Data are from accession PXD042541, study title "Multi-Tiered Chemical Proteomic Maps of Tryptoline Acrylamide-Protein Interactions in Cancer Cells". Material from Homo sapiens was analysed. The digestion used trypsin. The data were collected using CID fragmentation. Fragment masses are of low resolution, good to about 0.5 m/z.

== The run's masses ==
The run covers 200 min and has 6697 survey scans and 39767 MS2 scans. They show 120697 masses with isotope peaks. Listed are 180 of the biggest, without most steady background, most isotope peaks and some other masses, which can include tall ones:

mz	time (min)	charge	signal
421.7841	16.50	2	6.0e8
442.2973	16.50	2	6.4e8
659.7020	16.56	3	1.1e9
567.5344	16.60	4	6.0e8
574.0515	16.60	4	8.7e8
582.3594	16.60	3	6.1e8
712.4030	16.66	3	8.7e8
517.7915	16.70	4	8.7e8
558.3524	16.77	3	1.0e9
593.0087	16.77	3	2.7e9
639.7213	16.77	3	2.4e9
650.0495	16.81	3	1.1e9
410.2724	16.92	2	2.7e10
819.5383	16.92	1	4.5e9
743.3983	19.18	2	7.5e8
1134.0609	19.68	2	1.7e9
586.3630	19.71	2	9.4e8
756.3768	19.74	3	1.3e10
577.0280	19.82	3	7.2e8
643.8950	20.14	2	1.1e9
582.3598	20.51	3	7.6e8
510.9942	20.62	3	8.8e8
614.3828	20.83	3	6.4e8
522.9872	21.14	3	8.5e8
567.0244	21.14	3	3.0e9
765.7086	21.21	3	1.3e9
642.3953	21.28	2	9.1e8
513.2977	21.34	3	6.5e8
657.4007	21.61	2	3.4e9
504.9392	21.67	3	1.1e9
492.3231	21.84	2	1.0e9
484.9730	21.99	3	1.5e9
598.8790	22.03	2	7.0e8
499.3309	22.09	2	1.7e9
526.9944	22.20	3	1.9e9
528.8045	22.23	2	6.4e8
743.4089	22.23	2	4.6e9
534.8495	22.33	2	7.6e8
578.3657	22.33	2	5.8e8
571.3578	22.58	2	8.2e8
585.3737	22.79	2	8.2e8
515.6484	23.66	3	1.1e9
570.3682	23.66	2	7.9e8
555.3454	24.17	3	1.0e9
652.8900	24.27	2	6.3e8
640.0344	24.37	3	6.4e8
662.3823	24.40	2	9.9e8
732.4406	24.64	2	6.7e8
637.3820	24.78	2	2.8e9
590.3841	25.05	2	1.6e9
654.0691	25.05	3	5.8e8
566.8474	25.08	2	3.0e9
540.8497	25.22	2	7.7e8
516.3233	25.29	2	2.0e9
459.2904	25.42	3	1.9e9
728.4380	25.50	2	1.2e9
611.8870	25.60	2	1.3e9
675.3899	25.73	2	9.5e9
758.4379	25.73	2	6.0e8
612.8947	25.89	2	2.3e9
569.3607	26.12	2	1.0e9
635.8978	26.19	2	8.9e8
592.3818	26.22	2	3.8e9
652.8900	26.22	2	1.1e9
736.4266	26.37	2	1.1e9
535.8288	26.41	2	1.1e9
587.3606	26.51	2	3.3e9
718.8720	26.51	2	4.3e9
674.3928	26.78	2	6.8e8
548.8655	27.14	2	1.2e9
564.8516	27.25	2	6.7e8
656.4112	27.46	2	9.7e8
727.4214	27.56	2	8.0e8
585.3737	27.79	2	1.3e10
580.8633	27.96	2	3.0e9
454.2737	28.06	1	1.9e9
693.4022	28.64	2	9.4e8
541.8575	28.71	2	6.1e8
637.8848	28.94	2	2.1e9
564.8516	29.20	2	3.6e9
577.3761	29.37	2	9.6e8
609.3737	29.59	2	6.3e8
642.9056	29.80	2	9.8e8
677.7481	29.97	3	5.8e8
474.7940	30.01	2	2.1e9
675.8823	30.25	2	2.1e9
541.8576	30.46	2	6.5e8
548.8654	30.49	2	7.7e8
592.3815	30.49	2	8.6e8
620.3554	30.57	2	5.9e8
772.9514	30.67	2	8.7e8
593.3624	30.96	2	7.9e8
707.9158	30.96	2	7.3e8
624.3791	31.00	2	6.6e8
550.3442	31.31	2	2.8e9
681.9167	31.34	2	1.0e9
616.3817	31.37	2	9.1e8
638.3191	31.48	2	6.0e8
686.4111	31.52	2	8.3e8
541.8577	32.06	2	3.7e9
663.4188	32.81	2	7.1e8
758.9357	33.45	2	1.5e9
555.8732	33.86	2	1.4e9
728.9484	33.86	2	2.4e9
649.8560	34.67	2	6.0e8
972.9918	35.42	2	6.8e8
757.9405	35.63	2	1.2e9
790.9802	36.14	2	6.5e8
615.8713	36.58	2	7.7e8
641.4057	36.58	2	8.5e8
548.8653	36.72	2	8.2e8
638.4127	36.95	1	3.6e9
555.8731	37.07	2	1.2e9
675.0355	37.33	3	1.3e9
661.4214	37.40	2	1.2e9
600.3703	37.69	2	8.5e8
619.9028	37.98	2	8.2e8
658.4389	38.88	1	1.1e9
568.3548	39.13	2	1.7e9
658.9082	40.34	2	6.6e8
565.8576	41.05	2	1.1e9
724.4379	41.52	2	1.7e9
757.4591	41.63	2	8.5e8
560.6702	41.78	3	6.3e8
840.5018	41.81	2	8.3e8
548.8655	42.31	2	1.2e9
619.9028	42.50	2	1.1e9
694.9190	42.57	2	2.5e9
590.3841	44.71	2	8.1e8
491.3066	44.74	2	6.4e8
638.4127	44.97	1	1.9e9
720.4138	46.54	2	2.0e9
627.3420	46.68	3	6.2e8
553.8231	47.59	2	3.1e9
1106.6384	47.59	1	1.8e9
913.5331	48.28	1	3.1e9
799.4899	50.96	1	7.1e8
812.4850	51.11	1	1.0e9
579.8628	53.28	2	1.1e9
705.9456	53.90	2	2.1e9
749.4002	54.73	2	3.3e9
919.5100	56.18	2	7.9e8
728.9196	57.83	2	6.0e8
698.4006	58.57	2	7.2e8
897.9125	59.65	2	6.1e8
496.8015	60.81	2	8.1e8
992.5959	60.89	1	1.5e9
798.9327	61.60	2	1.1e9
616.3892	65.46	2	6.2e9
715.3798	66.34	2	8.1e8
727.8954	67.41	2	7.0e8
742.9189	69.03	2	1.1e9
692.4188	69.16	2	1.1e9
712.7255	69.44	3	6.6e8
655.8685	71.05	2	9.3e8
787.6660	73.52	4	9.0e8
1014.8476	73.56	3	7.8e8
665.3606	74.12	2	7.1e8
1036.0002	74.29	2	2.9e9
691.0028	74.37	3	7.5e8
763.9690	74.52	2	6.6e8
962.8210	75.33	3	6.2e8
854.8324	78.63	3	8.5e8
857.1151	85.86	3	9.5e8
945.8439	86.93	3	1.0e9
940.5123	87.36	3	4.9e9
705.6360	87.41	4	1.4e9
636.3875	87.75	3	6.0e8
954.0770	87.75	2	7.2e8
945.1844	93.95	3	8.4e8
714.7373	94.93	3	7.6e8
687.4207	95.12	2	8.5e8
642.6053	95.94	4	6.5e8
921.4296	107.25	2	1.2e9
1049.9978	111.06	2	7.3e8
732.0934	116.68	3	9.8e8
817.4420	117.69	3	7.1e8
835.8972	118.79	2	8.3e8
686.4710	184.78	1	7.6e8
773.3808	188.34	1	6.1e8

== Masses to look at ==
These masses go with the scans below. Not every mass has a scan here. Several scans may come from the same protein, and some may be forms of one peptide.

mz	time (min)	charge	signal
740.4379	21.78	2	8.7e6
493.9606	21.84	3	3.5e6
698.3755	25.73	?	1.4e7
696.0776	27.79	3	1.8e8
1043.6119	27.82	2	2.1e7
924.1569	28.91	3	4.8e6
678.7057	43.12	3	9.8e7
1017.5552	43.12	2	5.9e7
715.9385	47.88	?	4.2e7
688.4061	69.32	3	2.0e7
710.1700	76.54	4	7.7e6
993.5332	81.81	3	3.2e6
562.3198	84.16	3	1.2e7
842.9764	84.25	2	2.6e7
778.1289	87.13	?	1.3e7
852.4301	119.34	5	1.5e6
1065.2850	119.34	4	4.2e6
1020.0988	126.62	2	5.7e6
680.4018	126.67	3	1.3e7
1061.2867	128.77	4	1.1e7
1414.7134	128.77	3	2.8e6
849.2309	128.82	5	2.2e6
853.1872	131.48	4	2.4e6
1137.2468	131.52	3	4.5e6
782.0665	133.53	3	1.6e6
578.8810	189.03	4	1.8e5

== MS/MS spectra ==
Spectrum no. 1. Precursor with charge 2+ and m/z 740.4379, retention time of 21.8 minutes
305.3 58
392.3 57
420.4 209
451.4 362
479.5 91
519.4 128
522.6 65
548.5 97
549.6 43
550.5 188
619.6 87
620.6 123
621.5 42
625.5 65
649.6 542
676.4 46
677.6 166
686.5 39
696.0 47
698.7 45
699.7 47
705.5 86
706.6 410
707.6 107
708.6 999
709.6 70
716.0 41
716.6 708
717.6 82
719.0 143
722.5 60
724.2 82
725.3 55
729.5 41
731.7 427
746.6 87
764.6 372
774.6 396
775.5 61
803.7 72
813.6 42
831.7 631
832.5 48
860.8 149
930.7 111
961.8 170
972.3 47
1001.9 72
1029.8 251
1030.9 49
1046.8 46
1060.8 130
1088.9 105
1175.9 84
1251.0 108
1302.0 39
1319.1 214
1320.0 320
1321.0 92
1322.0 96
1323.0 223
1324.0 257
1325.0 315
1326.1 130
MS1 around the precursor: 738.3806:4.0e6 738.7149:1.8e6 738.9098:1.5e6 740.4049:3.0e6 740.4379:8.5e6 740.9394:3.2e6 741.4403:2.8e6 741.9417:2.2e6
Marked peaks: 677.6 y3; 774.6 y4; 831.7 y5; 930.7 y6; 1088.9 y8; 392.3 b1; 479.5 b2; 550.5 b3; 649.6 b4; 706.6 b5; 803.7 b6; 1029.8 b8; 813.6 y5-H2O; 522.6 a3; 451.4 a2 or y1; 731.7 precursor-H2O^2; 707.6 b5 13C; 775.5 y4 13C; 1030.9 b8 13C
Best match: (+304.21)-SSAVGPPEK(+304.21) (prob. 0.95)
Source protein: Claspin (CLSPN, Q9HAW4)

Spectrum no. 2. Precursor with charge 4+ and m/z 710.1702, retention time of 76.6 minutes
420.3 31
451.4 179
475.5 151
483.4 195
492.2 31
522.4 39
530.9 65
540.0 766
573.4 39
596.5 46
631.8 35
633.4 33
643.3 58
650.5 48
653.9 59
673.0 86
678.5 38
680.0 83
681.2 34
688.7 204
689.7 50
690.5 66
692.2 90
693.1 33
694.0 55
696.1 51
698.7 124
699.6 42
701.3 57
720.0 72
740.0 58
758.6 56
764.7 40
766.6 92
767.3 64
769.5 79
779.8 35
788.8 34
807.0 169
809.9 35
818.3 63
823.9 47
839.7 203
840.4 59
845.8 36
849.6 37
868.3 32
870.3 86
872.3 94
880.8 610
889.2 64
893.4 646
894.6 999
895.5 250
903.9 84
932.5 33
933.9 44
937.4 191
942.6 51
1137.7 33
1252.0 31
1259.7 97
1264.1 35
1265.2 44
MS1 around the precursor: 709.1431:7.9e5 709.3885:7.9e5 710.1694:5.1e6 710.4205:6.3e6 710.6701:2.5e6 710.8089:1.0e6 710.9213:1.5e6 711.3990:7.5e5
Marked peaks: 451.4 y1; 678.5 y3; 475.5 y5^2; 540.0 y6^2; 823.9 y11^2; 937.4 y13^2; 807.0 y15^3; 420.3 b1; 483.4 b3^2; 766.6 b8^2; 880.8 b10^2; 1137.7 b14^2; 932.5 y5-NH3
Best match: (+304.21)-DIK(+304.21)PENLLLDERDNLK(+304.21) (prob. 0.99)
Source protein: Serine/threonine-protein kinase Chk1 (CHEK1, O14757)

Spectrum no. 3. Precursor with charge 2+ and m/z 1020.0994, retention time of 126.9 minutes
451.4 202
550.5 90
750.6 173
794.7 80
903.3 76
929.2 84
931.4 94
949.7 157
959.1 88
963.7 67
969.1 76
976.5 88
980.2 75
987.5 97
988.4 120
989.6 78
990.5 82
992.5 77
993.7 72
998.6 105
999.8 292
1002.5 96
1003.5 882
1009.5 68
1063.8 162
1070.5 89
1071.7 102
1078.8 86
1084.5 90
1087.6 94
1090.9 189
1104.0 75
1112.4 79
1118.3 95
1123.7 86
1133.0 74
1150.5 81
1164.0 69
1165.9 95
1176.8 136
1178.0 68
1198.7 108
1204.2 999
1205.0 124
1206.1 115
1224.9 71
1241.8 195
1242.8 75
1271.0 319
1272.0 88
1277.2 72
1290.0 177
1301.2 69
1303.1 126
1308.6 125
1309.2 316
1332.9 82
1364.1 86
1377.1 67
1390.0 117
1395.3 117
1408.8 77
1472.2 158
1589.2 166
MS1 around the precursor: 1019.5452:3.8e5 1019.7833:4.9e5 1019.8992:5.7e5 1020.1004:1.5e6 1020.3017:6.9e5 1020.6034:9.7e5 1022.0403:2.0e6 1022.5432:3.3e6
Marked peaks: 451.4 y1; 550.5 y2; 750.6 y4; 1090.9 y7; 1277.2 y9; 1364.1 y10; 949.7 b6; 1063.8 b7; 1176.8 b8; 1290.0 b9; 1377.1 b10; 1589.2 b12; 1178.0 b8 13C
Best match: (+304.21)-LEESADNILSIVK(+304.21) (prob. 0.99)
Source protein: Regulatory factor X-associated protein (RFXAP, O00287)

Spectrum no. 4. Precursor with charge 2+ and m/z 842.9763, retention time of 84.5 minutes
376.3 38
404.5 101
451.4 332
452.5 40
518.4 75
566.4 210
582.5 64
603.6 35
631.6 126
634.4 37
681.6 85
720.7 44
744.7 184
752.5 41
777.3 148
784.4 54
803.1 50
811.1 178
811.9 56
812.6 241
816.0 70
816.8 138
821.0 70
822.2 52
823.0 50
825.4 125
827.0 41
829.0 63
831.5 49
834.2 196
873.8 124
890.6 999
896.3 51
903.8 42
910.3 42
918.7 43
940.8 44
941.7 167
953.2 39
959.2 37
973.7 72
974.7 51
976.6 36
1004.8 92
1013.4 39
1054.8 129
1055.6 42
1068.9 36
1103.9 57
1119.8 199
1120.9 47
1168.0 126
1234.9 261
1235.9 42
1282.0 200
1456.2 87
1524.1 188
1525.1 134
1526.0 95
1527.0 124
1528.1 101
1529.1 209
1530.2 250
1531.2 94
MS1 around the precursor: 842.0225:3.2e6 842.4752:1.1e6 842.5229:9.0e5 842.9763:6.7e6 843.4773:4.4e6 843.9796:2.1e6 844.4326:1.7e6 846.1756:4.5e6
Marked peaks: 451.4 y1; 566.4 y2; 681.6 y3; 812.6 y4; 941.7 y5; 1054.8 y6; 1168.0 y7; 1282.0 y8; 404.5 b1; 518.4 b2; 631.6 b3; 744.7 b4; 873.8 b5; 1004.8 b6; 1119.8 b7; 1234.9 b8; 603.6 a3; 834.2 precursor-H2O^2; 452.5 y1 13C; 1055.6 y6 13C; 1120.9 b7 13C; 1235.9 b8 13C
Best match: (+304.21)-VNLLEMDDK(+304.21) (prob. 0.99)
Source protein: Serine/threonine-protein kinase Chk1 (CHEK1, O14757)

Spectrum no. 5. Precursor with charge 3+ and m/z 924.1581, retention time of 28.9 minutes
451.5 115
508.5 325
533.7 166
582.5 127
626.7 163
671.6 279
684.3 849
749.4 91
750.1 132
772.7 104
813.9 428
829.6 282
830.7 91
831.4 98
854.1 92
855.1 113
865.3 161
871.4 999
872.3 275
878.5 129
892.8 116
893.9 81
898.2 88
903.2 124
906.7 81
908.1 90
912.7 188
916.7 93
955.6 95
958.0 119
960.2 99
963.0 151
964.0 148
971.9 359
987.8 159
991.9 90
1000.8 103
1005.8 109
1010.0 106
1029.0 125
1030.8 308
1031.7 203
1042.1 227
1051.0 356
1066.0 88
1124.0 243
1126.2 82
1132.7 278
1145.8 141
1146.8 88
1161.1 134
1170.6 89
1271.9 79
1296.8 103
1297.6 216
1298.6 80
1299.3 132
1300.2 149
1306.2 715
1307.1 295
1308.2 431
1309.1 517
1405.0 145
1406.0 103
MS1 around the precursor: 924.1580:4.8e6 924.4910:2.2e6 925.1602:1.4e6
Marked peaks: 451.5 y1; 508.5 y2; 671.6 y3; 772.7 y4; 829.6 y5; 916.7 y6; 1030.8 y7; 1145.8 y8; 1405.0 y10; 1066.0 b5; 533.7 b5^2; 626.7 b7^2; 684.3 b8^2; 813.9 b10^2; 871.4 b11^2; 971.9 b13^2; 1161.1 b17^2; 830.7 y5 13C; 1031.7 y7 13C; 1146.8 y8 13C; 1406.0 y10 13C
Best match: (+304.21)-K(+304.21)TGVAGEDMQDNSGTYGK(+304.21) (prob. 0.99)
Source protein: Protein kinase C delta type (PRKCD, Q05655)

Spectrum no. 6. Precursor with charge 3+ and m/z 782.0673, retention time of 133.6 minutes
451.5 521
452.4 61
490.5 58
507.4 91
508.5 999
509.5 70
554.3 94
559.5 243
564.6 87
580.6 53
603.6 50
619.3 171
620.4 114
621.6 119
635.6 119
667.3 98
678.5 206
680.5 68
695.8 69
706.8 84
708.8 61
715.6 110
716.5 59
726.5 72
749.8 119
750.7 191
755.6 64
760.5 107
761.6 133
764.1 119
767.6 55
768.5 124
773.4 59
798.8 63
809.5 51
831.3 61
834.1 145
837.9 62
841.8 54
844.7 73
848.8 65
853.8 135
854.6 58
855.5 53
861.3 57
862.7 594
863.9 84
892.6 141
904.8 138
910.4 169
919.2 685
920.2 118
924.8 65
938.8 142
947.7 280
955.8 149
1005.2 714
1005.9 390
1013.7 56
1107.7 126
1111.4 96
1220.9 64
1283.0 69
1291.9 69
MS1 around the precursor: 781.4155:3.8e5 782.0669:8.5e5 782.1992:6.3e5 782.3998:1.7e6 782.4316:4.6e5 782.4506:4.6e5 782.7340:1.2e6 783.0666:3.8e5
Marked peaks: 451.5 y1; 508.5 y2; 621.6 y3; 678.5 y4; 619.3 y9^2; 726.5 y11^2; 1107.7 b10; 554.3 b10^2; 768.5 b14^2; 834.1 b15^2; 862.7 b16^2; 919.2 b17^2; 947.7 b18^2; 490.5 y2-H2O; 603.6 y3-H2O; 760.5 b7-H2O; 938.8 y6 or b18-H2O^2; 452.4 y1 13C; 509.5 y2 13C
Best match: FSWAQGTDTILADEMGLGK(+304.21) (prob. 0.99)
Source protein: Chromodomain-helicase-DNA-binding protein 4 (CHD4, Q14839) (or a close relative)

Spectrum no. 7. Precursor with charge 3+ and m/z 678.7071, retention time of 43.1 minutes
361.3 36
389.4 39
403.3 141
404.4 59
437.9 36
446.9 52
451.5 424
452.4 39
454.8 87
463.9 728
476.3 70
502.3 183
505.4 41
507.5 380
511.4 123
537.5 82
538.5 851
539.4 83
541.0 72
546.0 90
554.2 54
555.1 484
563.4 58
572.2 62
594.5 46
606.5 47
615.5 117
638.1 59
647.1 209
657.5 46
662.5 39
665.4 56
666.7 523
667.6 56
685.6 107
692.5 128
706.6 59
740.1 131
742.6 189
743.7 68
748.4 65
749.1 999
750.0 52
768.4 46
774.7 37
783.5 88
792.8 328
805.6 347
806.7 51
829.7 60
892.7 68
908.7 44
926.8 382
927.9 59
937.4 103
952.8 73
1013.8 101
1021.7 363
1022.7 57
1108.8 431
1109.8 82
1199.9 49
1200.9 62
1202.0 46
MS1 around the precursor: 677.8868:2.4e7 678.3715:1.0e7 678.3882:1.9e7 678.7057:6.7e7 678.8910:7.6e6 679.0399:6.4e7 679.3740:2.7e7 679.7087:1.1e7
Marked peaks: 451.5 y1; 538.5 y2; 685.6 y3; 742.6 y4; 829.7 y5; 926.8 y6; 463.9 y6^2; 1013.8 y7; 507.5 y7^2; 572.2 y8^2; 615.5 y9^2; 706.6 b5; 805.6 b6; 892.7 b7; 1021.7 b8; 511.4 b8^2; 1108.8 b9; 555.1 b9^2; 647.1 b11^2; 749.1 b13^2; 792.8 b14^2; 908.7 y6-H2O; 437.9 b7-H2O^2; 546.0 b9-H2O^2; 594.5 b10-H2O^2; 666.7 b12-H2O^2; 740.1 b13-H2O^2; 783.5 b14-H2O^2; 452.4 y1 13C; 539.4 y2 13C; 743.7 y4 13C; 806.7 b6 13C; 927.9 y6 13C; 1022.7 b8 13C; 1109.8 b9 13C
Best match: (+304.21)-VTSGGVSESPSGFSK(+304.21) (prob. 0.99)
Source protein: Serine/threonine-protein kinase Chk1 (CHEK1, O14757)

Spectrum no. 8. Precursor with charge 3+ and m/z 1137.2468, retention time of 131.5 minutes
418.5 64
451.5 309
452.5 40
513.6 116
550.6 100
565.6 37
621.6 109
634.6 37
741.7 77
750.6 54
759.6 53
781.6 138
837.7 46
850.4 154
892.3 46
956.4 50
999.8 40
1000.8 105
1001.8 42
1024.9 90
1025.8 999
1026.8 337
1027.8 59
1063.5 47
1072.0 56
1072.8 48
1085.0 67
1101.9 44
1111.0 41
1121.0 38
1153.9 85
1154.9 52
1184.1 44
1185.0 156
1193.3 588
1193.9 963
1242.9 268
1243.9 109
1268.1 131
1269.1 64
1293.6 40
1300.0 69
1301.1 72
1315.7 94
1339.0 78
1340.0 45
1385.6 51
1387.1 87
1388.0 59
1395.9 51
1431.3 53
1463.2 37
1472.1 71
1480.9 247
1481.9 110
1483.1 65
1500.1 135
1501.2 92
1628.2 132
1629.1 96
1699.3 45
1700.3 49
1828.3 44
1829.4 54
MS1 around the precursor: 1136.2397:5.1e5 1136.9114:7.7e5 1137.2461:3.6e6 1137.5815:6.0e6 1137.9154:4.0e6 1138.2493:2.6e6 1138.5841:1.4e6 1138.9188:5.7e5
Marked peaks: 451.5 y1; 550.6 y2; 621.6 y3; 781.6 y4; 1025.8 y6; 513.6 y6^2; 1153.9 y7; 1268.1 y8; 634.6 y8^2; 1339.0 y9; 892.3 y13^2; 956.4 y14^2; 1085.0 y17^2; 418.5 b1; 750.6 b4; 837.7 b5; 1000.8 b6; 1242.9 b8; 1300.0 b9; 1387.1 b10; 1500.1 b11; 1628.2 b12; 1699.3 b13; 850.4 b13^2; 1828.3 b14; 1193.3 b19^2; 1483.1 b11-NH3; 1063.5 b17-H2O^2; 452.5 y1 13C; 1001.8 b6 13C; 1026.8 y6 13C; 1154.9 y7 13C; 1243.9 b8 13C; 1269.1 y8 13C; 1340.0 y9 13C; 1501.2 b11 13C; 1629.1 b12 13C; 1700.3 b13 13C; 1829.4 b14 13C
Best match: (+304.21)-IAFNSYELGSLQAEDEANQPFC(+57.02)AVK(+304.21) (prob. 0.99)
Source protein: Protein kinase C delta type (PRKCD, Q05655)

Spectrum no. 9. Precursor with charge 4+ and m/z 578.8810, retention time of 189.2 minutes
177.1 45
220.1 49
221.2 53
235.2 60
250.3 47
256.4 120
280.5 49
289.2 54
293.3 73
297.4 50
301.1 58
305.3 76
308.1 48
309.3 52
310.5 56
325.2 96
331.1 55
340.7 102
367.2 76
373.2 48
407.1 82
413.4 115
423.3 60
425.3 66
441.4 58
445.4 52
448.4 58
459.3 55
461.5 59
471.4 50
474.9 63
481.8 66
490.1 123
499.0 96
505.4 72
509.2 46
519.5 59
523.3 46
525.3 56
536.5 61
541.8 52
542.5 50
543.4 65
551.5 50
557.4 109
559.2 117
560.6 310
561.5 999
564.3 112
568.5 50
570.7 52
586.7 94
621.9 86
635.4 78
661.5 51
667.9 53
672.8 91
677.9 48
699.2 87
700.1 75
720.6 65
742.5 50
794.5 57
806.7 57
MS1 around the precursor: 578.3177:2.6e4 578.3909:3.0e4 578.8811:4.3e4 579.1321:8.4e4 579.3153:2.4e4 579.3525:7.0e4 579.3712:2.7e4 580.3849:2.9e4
Marked peaks: none made
Best match: no confident match

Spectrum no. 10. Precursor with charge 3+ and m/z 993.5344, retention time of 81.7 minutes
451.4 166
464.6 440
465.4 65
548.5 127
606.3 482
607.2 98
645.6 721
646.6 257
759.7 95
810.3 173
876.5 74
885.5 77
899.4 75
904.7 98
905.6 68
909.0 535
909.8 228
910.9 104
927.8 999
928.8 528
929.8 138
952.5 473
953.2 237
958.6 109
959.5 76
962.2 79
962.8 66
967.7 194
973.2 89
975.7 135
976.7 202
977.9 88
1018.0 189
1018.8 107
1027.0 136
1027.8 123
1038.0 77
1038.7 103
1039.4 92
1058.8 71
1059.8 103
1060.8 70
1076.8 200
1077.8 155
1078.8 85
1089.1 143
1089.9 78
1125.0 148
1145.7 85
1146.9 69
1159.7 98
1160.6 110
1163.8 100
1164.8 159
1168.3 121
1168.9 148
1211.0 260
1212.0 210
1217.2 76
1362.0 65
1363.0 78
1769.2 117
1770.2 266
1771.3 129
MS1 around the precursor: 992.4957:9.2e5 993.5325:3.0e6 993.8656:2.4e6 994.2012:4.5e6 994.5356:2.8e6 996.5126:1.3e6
Marked peaks: 451.4 y1; 548.5 y2; 645.6 y3; 759.7 y4; 927.8 y6; 464.6 y6^2; 1211.0 y9; 606.3 y9^2; 909.0 y15^2; 952.5 y16^2; 1159.7 y21^2; 904.7 b9; 975.7 b10; 1076.8 b11; 1163.8 b12; 1362.0 b14; 1769.2 b18; 1058.8 b11-H2O; 1145.7 b12-H2O; 1027.0 b21^2 or y7; 646.6 y3 13C; 905.6 b9 13C; 928.8 y6 13C; 1077.8 b11 13C; 1146.9 b12-H2O 13C; 1212.0 y9 13C
Best match: YDIPATAATATSPTPNPVPSVPANPPK(+304.21) (prob. 0.99)
Source protein: Host cell factor 1 (HCFC1, P51610)

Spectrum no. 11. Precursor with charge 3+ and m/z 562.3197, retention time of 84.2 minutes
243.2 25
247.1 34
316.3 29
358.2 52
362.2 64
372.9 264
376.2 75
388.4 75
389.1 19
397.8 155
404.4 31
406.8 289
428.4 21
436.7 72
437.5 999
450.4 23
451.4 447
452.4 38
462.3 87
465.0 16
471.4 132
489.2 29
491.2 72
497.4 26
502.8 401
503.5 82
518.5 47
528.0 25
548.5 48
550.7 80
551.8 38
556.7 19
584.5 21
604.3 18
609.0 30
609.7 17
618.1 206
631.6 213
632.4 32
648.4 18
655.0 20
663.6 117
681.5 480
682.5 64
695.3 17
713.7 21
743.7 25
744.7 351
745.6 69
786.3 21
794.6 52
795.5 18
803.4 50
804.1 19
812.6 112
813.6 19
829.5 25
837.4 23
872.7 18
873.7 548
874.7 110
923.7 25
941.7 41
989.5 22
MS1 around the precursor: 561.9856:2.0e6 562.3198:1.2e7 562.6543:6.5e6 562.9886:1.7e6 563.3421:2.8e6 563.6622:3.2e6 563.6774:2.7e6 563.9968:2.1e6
Same neutral mass as scan 4, in a different charge state and at about the same time. Shared peaks include that scan's b2, b3, b4, b5, y1, y3, y4 and y5.
Marked peaks: 451.4 y1; 681.5 y3; 812.6 y4; 406.8 y4^2; 941.7 y5; 471.4 y5^2; 528.0 y6^2; 584.5 y7^2; 404.4 b1; 518.5 b2; 631.6 b3; 744.7 b4; 372.9 b4^2; 873.7 b5; 437.5 b5^2; 502.8 b6^2; 618.1 b8^2; 548.5 y2-H2O; 663.6 y3-H2O; 397.8 y4-H2O^2; 609.0 b8-H2O^2; 452.4 y1 13C; 632.4 b3 13C; 682.5 y3 13C; 745.6 b4 13C; 813.6 y4 13C; 874.7 b5 13C
Best match: (+304.21)-VNLLEMDDK(+304.21) (prob. 0.99)
Source protein: Serine/threonine-protein kinase Chk1 (CHEK1, O14757)

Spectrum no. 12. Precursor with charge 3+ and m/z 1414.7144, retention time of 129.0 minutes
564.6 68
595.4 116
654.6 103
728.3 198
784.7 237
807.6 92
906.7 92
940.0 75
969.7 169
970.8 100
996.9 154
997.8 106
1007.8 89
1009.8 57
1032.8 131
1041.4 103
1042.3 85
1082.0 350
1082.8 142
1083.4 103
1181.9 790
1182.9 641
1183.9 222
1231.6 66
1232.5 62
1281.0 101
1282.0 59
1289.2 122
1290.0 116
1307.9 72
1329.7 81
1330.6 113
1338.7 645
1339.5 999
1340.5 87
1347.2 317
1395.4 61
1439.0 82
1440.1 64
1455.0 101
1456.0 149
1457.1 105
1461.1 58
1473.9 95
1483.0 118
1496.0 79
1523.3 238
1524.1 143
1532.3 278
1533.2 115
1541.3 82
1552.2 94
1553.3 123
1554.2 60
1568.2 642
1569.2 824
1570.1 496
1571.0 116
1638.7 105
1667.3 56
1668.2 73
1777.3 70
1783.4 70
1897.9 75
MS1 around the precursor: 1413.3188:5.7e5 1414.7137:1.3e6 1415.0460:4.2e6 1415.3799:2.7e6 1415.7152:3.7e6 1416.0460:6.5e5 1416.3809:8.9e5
Marked peaks: 564.6 y2; 969.7 y5; 1181.9 y7; 1281.0 y8; 1439.0 y10; 1552.2 y11; 1667.3 y12; 1041.4 y16^2; 807.6 b5; 906.7 b6; 1007.8 b7; 1307.9 b9; 654.6 b9^2; 1455.0 b10; 728.3 b10^2; 1568.2 b11; 784.7 b11^2; 996.9 b15^2; 1082.0 b17^2; 970.8 y5 13C; 1182.9 y7 13C; 1282.0 y8 13C; 1440.1 y10 13C
Best match: (+304.21)-GTNVMVTHYFLPPDDAVPSDDDLGTVPDYNQLK(+304.21) (prob. 0.99)
Source protein: Host cell factor 1 (HCFC1, P51610)

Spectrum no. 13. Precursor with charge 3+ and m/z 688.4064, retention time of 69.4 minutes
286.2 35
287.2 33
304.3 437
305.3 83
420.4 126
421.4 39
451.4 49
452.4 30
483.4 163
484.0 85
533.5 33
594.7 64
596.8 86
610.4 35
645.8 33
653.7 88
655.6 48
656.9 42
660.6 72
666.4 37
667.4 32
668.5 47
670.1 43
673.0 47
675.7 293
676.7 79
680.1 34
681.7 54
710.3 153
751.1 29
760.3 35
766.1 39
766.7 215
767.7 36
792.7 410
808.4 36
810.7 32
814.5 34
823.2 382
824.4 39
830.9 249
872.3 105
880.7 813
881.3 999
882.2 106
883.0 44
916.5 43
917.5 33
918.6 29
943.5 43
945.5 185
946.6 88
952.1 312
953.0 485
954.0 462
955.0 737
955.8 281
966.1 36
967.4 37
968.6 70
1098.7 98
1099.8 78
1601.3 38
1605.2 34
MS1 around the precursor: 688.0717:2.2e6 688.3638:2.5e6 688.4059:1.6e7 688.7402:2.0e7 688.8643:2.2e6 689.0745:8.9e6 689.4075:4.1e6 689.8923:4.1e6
Relative to scan 2, this peptide measures about 774.45 Da lighter. Shared peaks include scan 2's b1, b3^2, b8^2 and b10^2.
Marked peaks: 304.3 y2; 1098.7 y9; 766.1 y10^2; 420.4 b1; 533.5 b2; 483.4 b3^2; 596.8 b5^2; 653.7 b6^2; 710.3 b7^2; 766.7 b8^2; 880.7 b10^2; 945.5 b11^2; 286.2 y2-H2O; 421.4 b1 13C; 1099.8 y9 13C
Best match: (+304.21)-DIK(+304.21)PENLLLDER (prob. 0.99)
Source protein: Serine/threonine-protein kinase Chk1 (CHEK1, O14757)

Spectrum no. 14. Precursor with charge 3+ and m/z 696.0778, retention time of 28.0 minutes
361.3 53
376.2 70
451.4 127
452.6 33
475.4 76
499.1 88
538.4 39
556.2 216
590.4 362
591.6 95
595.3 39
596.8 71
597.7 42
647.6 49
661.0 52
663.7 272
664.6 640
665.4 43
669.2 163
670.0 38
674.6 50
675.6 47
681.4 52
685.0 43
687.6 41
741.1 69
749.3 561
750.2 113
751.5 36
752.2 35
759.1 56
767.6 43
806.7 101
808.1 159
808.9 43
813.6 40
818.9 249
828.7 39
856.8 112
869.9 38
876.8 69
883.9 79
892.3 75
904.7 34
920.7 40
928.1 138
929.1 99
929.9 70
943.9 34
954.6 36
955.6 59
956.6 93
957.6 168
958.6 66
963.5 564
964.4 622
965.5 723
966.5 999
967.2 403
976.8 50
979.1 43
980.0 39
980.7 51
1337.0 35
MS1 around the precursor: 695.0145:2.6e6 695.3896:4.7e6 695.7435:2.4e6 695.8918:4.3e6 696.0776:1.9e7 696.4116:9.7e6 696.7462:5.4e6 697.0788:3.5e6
Marked peaks: 451.4 y1; 499.1 y3^2; 556.2 y4^2; 1337.0 y6; 669.2 y6^2; 749.3 y7^2; 806.7 y8^2; 475.4 b2; 590.4 b3; 818.9 b9^2; 452.6 y1 13C; 591.6 b3 13C
Best match: (+304.21)-AVDC(+57.02)PENIK(+304.21)K(+304.21) (prob. 0.99)
Source protein: Serine/threonine-protein kinase Chk1 (CHEK1, O14757)

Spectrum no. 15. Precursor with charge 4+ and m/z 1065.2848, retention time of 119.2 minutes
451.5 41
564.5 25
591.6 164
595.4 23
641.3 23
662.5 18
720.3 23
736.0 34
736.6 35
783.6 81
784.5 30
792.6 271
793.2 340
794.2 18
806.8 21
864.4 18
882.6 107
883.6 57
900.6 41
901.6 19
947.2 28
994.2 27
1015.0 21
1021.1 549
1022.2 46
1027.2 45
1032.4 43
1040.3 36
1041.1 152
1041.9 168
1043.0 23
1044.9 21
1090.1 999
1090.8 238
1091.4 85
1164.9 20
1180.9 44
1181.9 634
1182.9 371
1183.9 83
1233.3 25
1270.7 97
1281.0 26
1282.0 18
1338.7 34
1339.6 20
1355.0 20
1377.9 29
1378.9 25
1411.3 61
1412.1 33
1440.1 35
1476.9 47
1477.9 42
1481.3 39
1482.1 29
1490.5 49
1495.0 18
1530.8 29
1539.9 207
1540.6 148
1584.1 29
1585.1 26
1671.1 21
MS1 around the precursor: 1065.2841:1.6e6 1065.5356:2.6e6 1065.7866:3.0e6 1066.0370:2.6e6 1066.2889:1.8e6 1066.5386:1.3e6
Against scan 12, the neutral mass is about 15.99 Da heavier. Shared peaks include that scan's y2 and y16^2. Moved by the same mass, divided by the ion's charge: that scan's b10^2 to 736.0, b11^2 to 792.6.
Marked peaks: 451.5 y1; 564.5 y2; 591.6 y7^2; 1041.1 y16^2; 1090.8 y17^2; 736.0 b10^2; 792.6 b11^2; 947.2 b14^2; 1040.3 b16^2; 882.6 y13-H2O^2; 1540.6 y25-H2O^2; 783.6 b11-H2O^2; 1181.9 b19^2 or y7
Best match: (+304.21)-GTNVM(+15.99)VTHYFLPPDDAVPSDDDLGTVPDYNQLK(+304.21) (prob. 0.90)
Source protein: Host cell factor 1 (HCFC1, P51610)

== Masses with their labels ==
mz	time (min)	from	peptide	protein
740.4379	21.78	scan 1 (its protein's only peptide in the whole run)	(+304.21)-SSAVGPPEK(+304.21)	CLSPN (rests on one peptide)
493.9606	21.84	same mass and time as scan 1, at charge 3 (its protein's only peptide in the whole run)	(+304.21)-SSAVGPPEK(+304.21)	CLSPN (rests on one peptide)
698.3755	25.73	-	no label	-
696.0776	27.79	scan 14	(+304.21)-AVDC(+57.02)PENIK(+304.21)K(+304.21)	CHEK1
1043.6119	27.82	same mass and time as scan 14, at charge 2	(+304.21)-AVDC(+57.02)PENIK(+304.21)K(+304.21)	CHEK1
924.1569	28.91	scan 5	(+304.21)-K(+304.21)TGVAGEDMQDNSGTYGK(+304.21)	PRKCD
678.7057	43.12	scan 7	(+304.21)-VTSGGVSESPSGFSK(+304.21)	CHEK1
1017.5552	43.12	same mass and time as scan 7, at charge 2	(+304.21)-VTSGGVSESPSGFSK(+304.21)	CHEK1
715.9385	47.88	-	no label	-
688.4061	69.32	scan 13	(+304.21)-DIK(+304.21)PENLLLDER	CHEK1
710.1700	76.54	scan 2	(+304.21)-DIK(+304.21)PENLLLDERDNLK(+304.21)	CHEK1
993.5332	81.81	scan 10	YDIPATAATATSPTPNPVPSVPANPPK(+304.21)	HCFC1
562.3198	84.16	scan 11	(+304.21)-VNLLEMDDK(+304.21)	CHEK1
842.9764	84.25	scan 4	(+304.21)-VNLLEMDDK(+304.21)	CHEK1
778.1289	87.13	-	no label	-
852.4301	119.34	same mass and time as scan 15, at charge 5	(+304.21)-GTNVM(+15.99)VTHYFLPPDDAVPSDDDLGTVPDYNQLK(+304.21)	HCFC1
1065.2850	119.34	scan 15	(+304.21)-GTNVM(+15.99)VTHYFLPPDDAVPSDDDLGTVPDYNQLK(+304.21)	HCFC1
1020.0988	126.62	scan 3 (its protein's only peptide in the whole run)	(+304.21)-LEESADNILSIVK(+304.21)	RFXAP (rests on one peptide)
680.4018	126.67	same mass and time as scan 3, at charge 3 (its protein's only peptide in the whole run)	(+304.21)-LEESADNILSIVK(+304.21)	RFXAP (rests on one peptide)
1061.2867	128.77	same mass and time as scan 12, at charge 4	(+304.21)-GTNVMVTHYFLPPDDAVPSDDDLGTVPDYNQLK(+304.21)	HCFC1
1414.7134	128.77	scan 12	(+304.21)-GTNVMVTHYFLPPDDAVPSDDDLGTVPDYNQLK(+304.21)	HCFC1
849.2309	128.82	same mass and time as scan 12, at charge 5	(+304.21)-GTNVMVTHYFLPPDDAVPSDDDLGTVPDYNQLK(+304.21)	HCFC1
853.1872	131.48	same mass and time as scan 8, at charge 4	(+304.21)-IAFNSYELGSLQAEDEANQPFC(+57.02)AVK(+304.21)	PRKCD
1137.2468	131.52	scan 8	(+304.21)-IAFNSYELGSLQAEDEANQPFC(+57.02)AVK(+304.21)	PRKCD
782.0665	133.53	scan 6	FSWAQGTDTILADEMGLGK(+304.21)	CHD4 (or a close relative)
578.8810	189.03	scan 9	no label	-

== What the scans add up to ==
- Scans 2, 4, 7, 11, 13 and 14: 5 peptides of Serine/threonine-protein kinase Chk1 (CHEK1, O14757). These scans cover residues 45-54, 130-145, 278-292 and 428-436 of its 476 residues.
- Scans 5 and 8: 2 peptides of Protein kinase C delta type (PRKCD, Q05655). These scans cover residues 7-31 and 319-336 of its 676 residues.
- Scans 10, 12 and 15: 2 peptides of Host cell factor 1 (HCFC1, P51610). These scans cover residues 400-426 and 1820-1852 of its 2035 residues.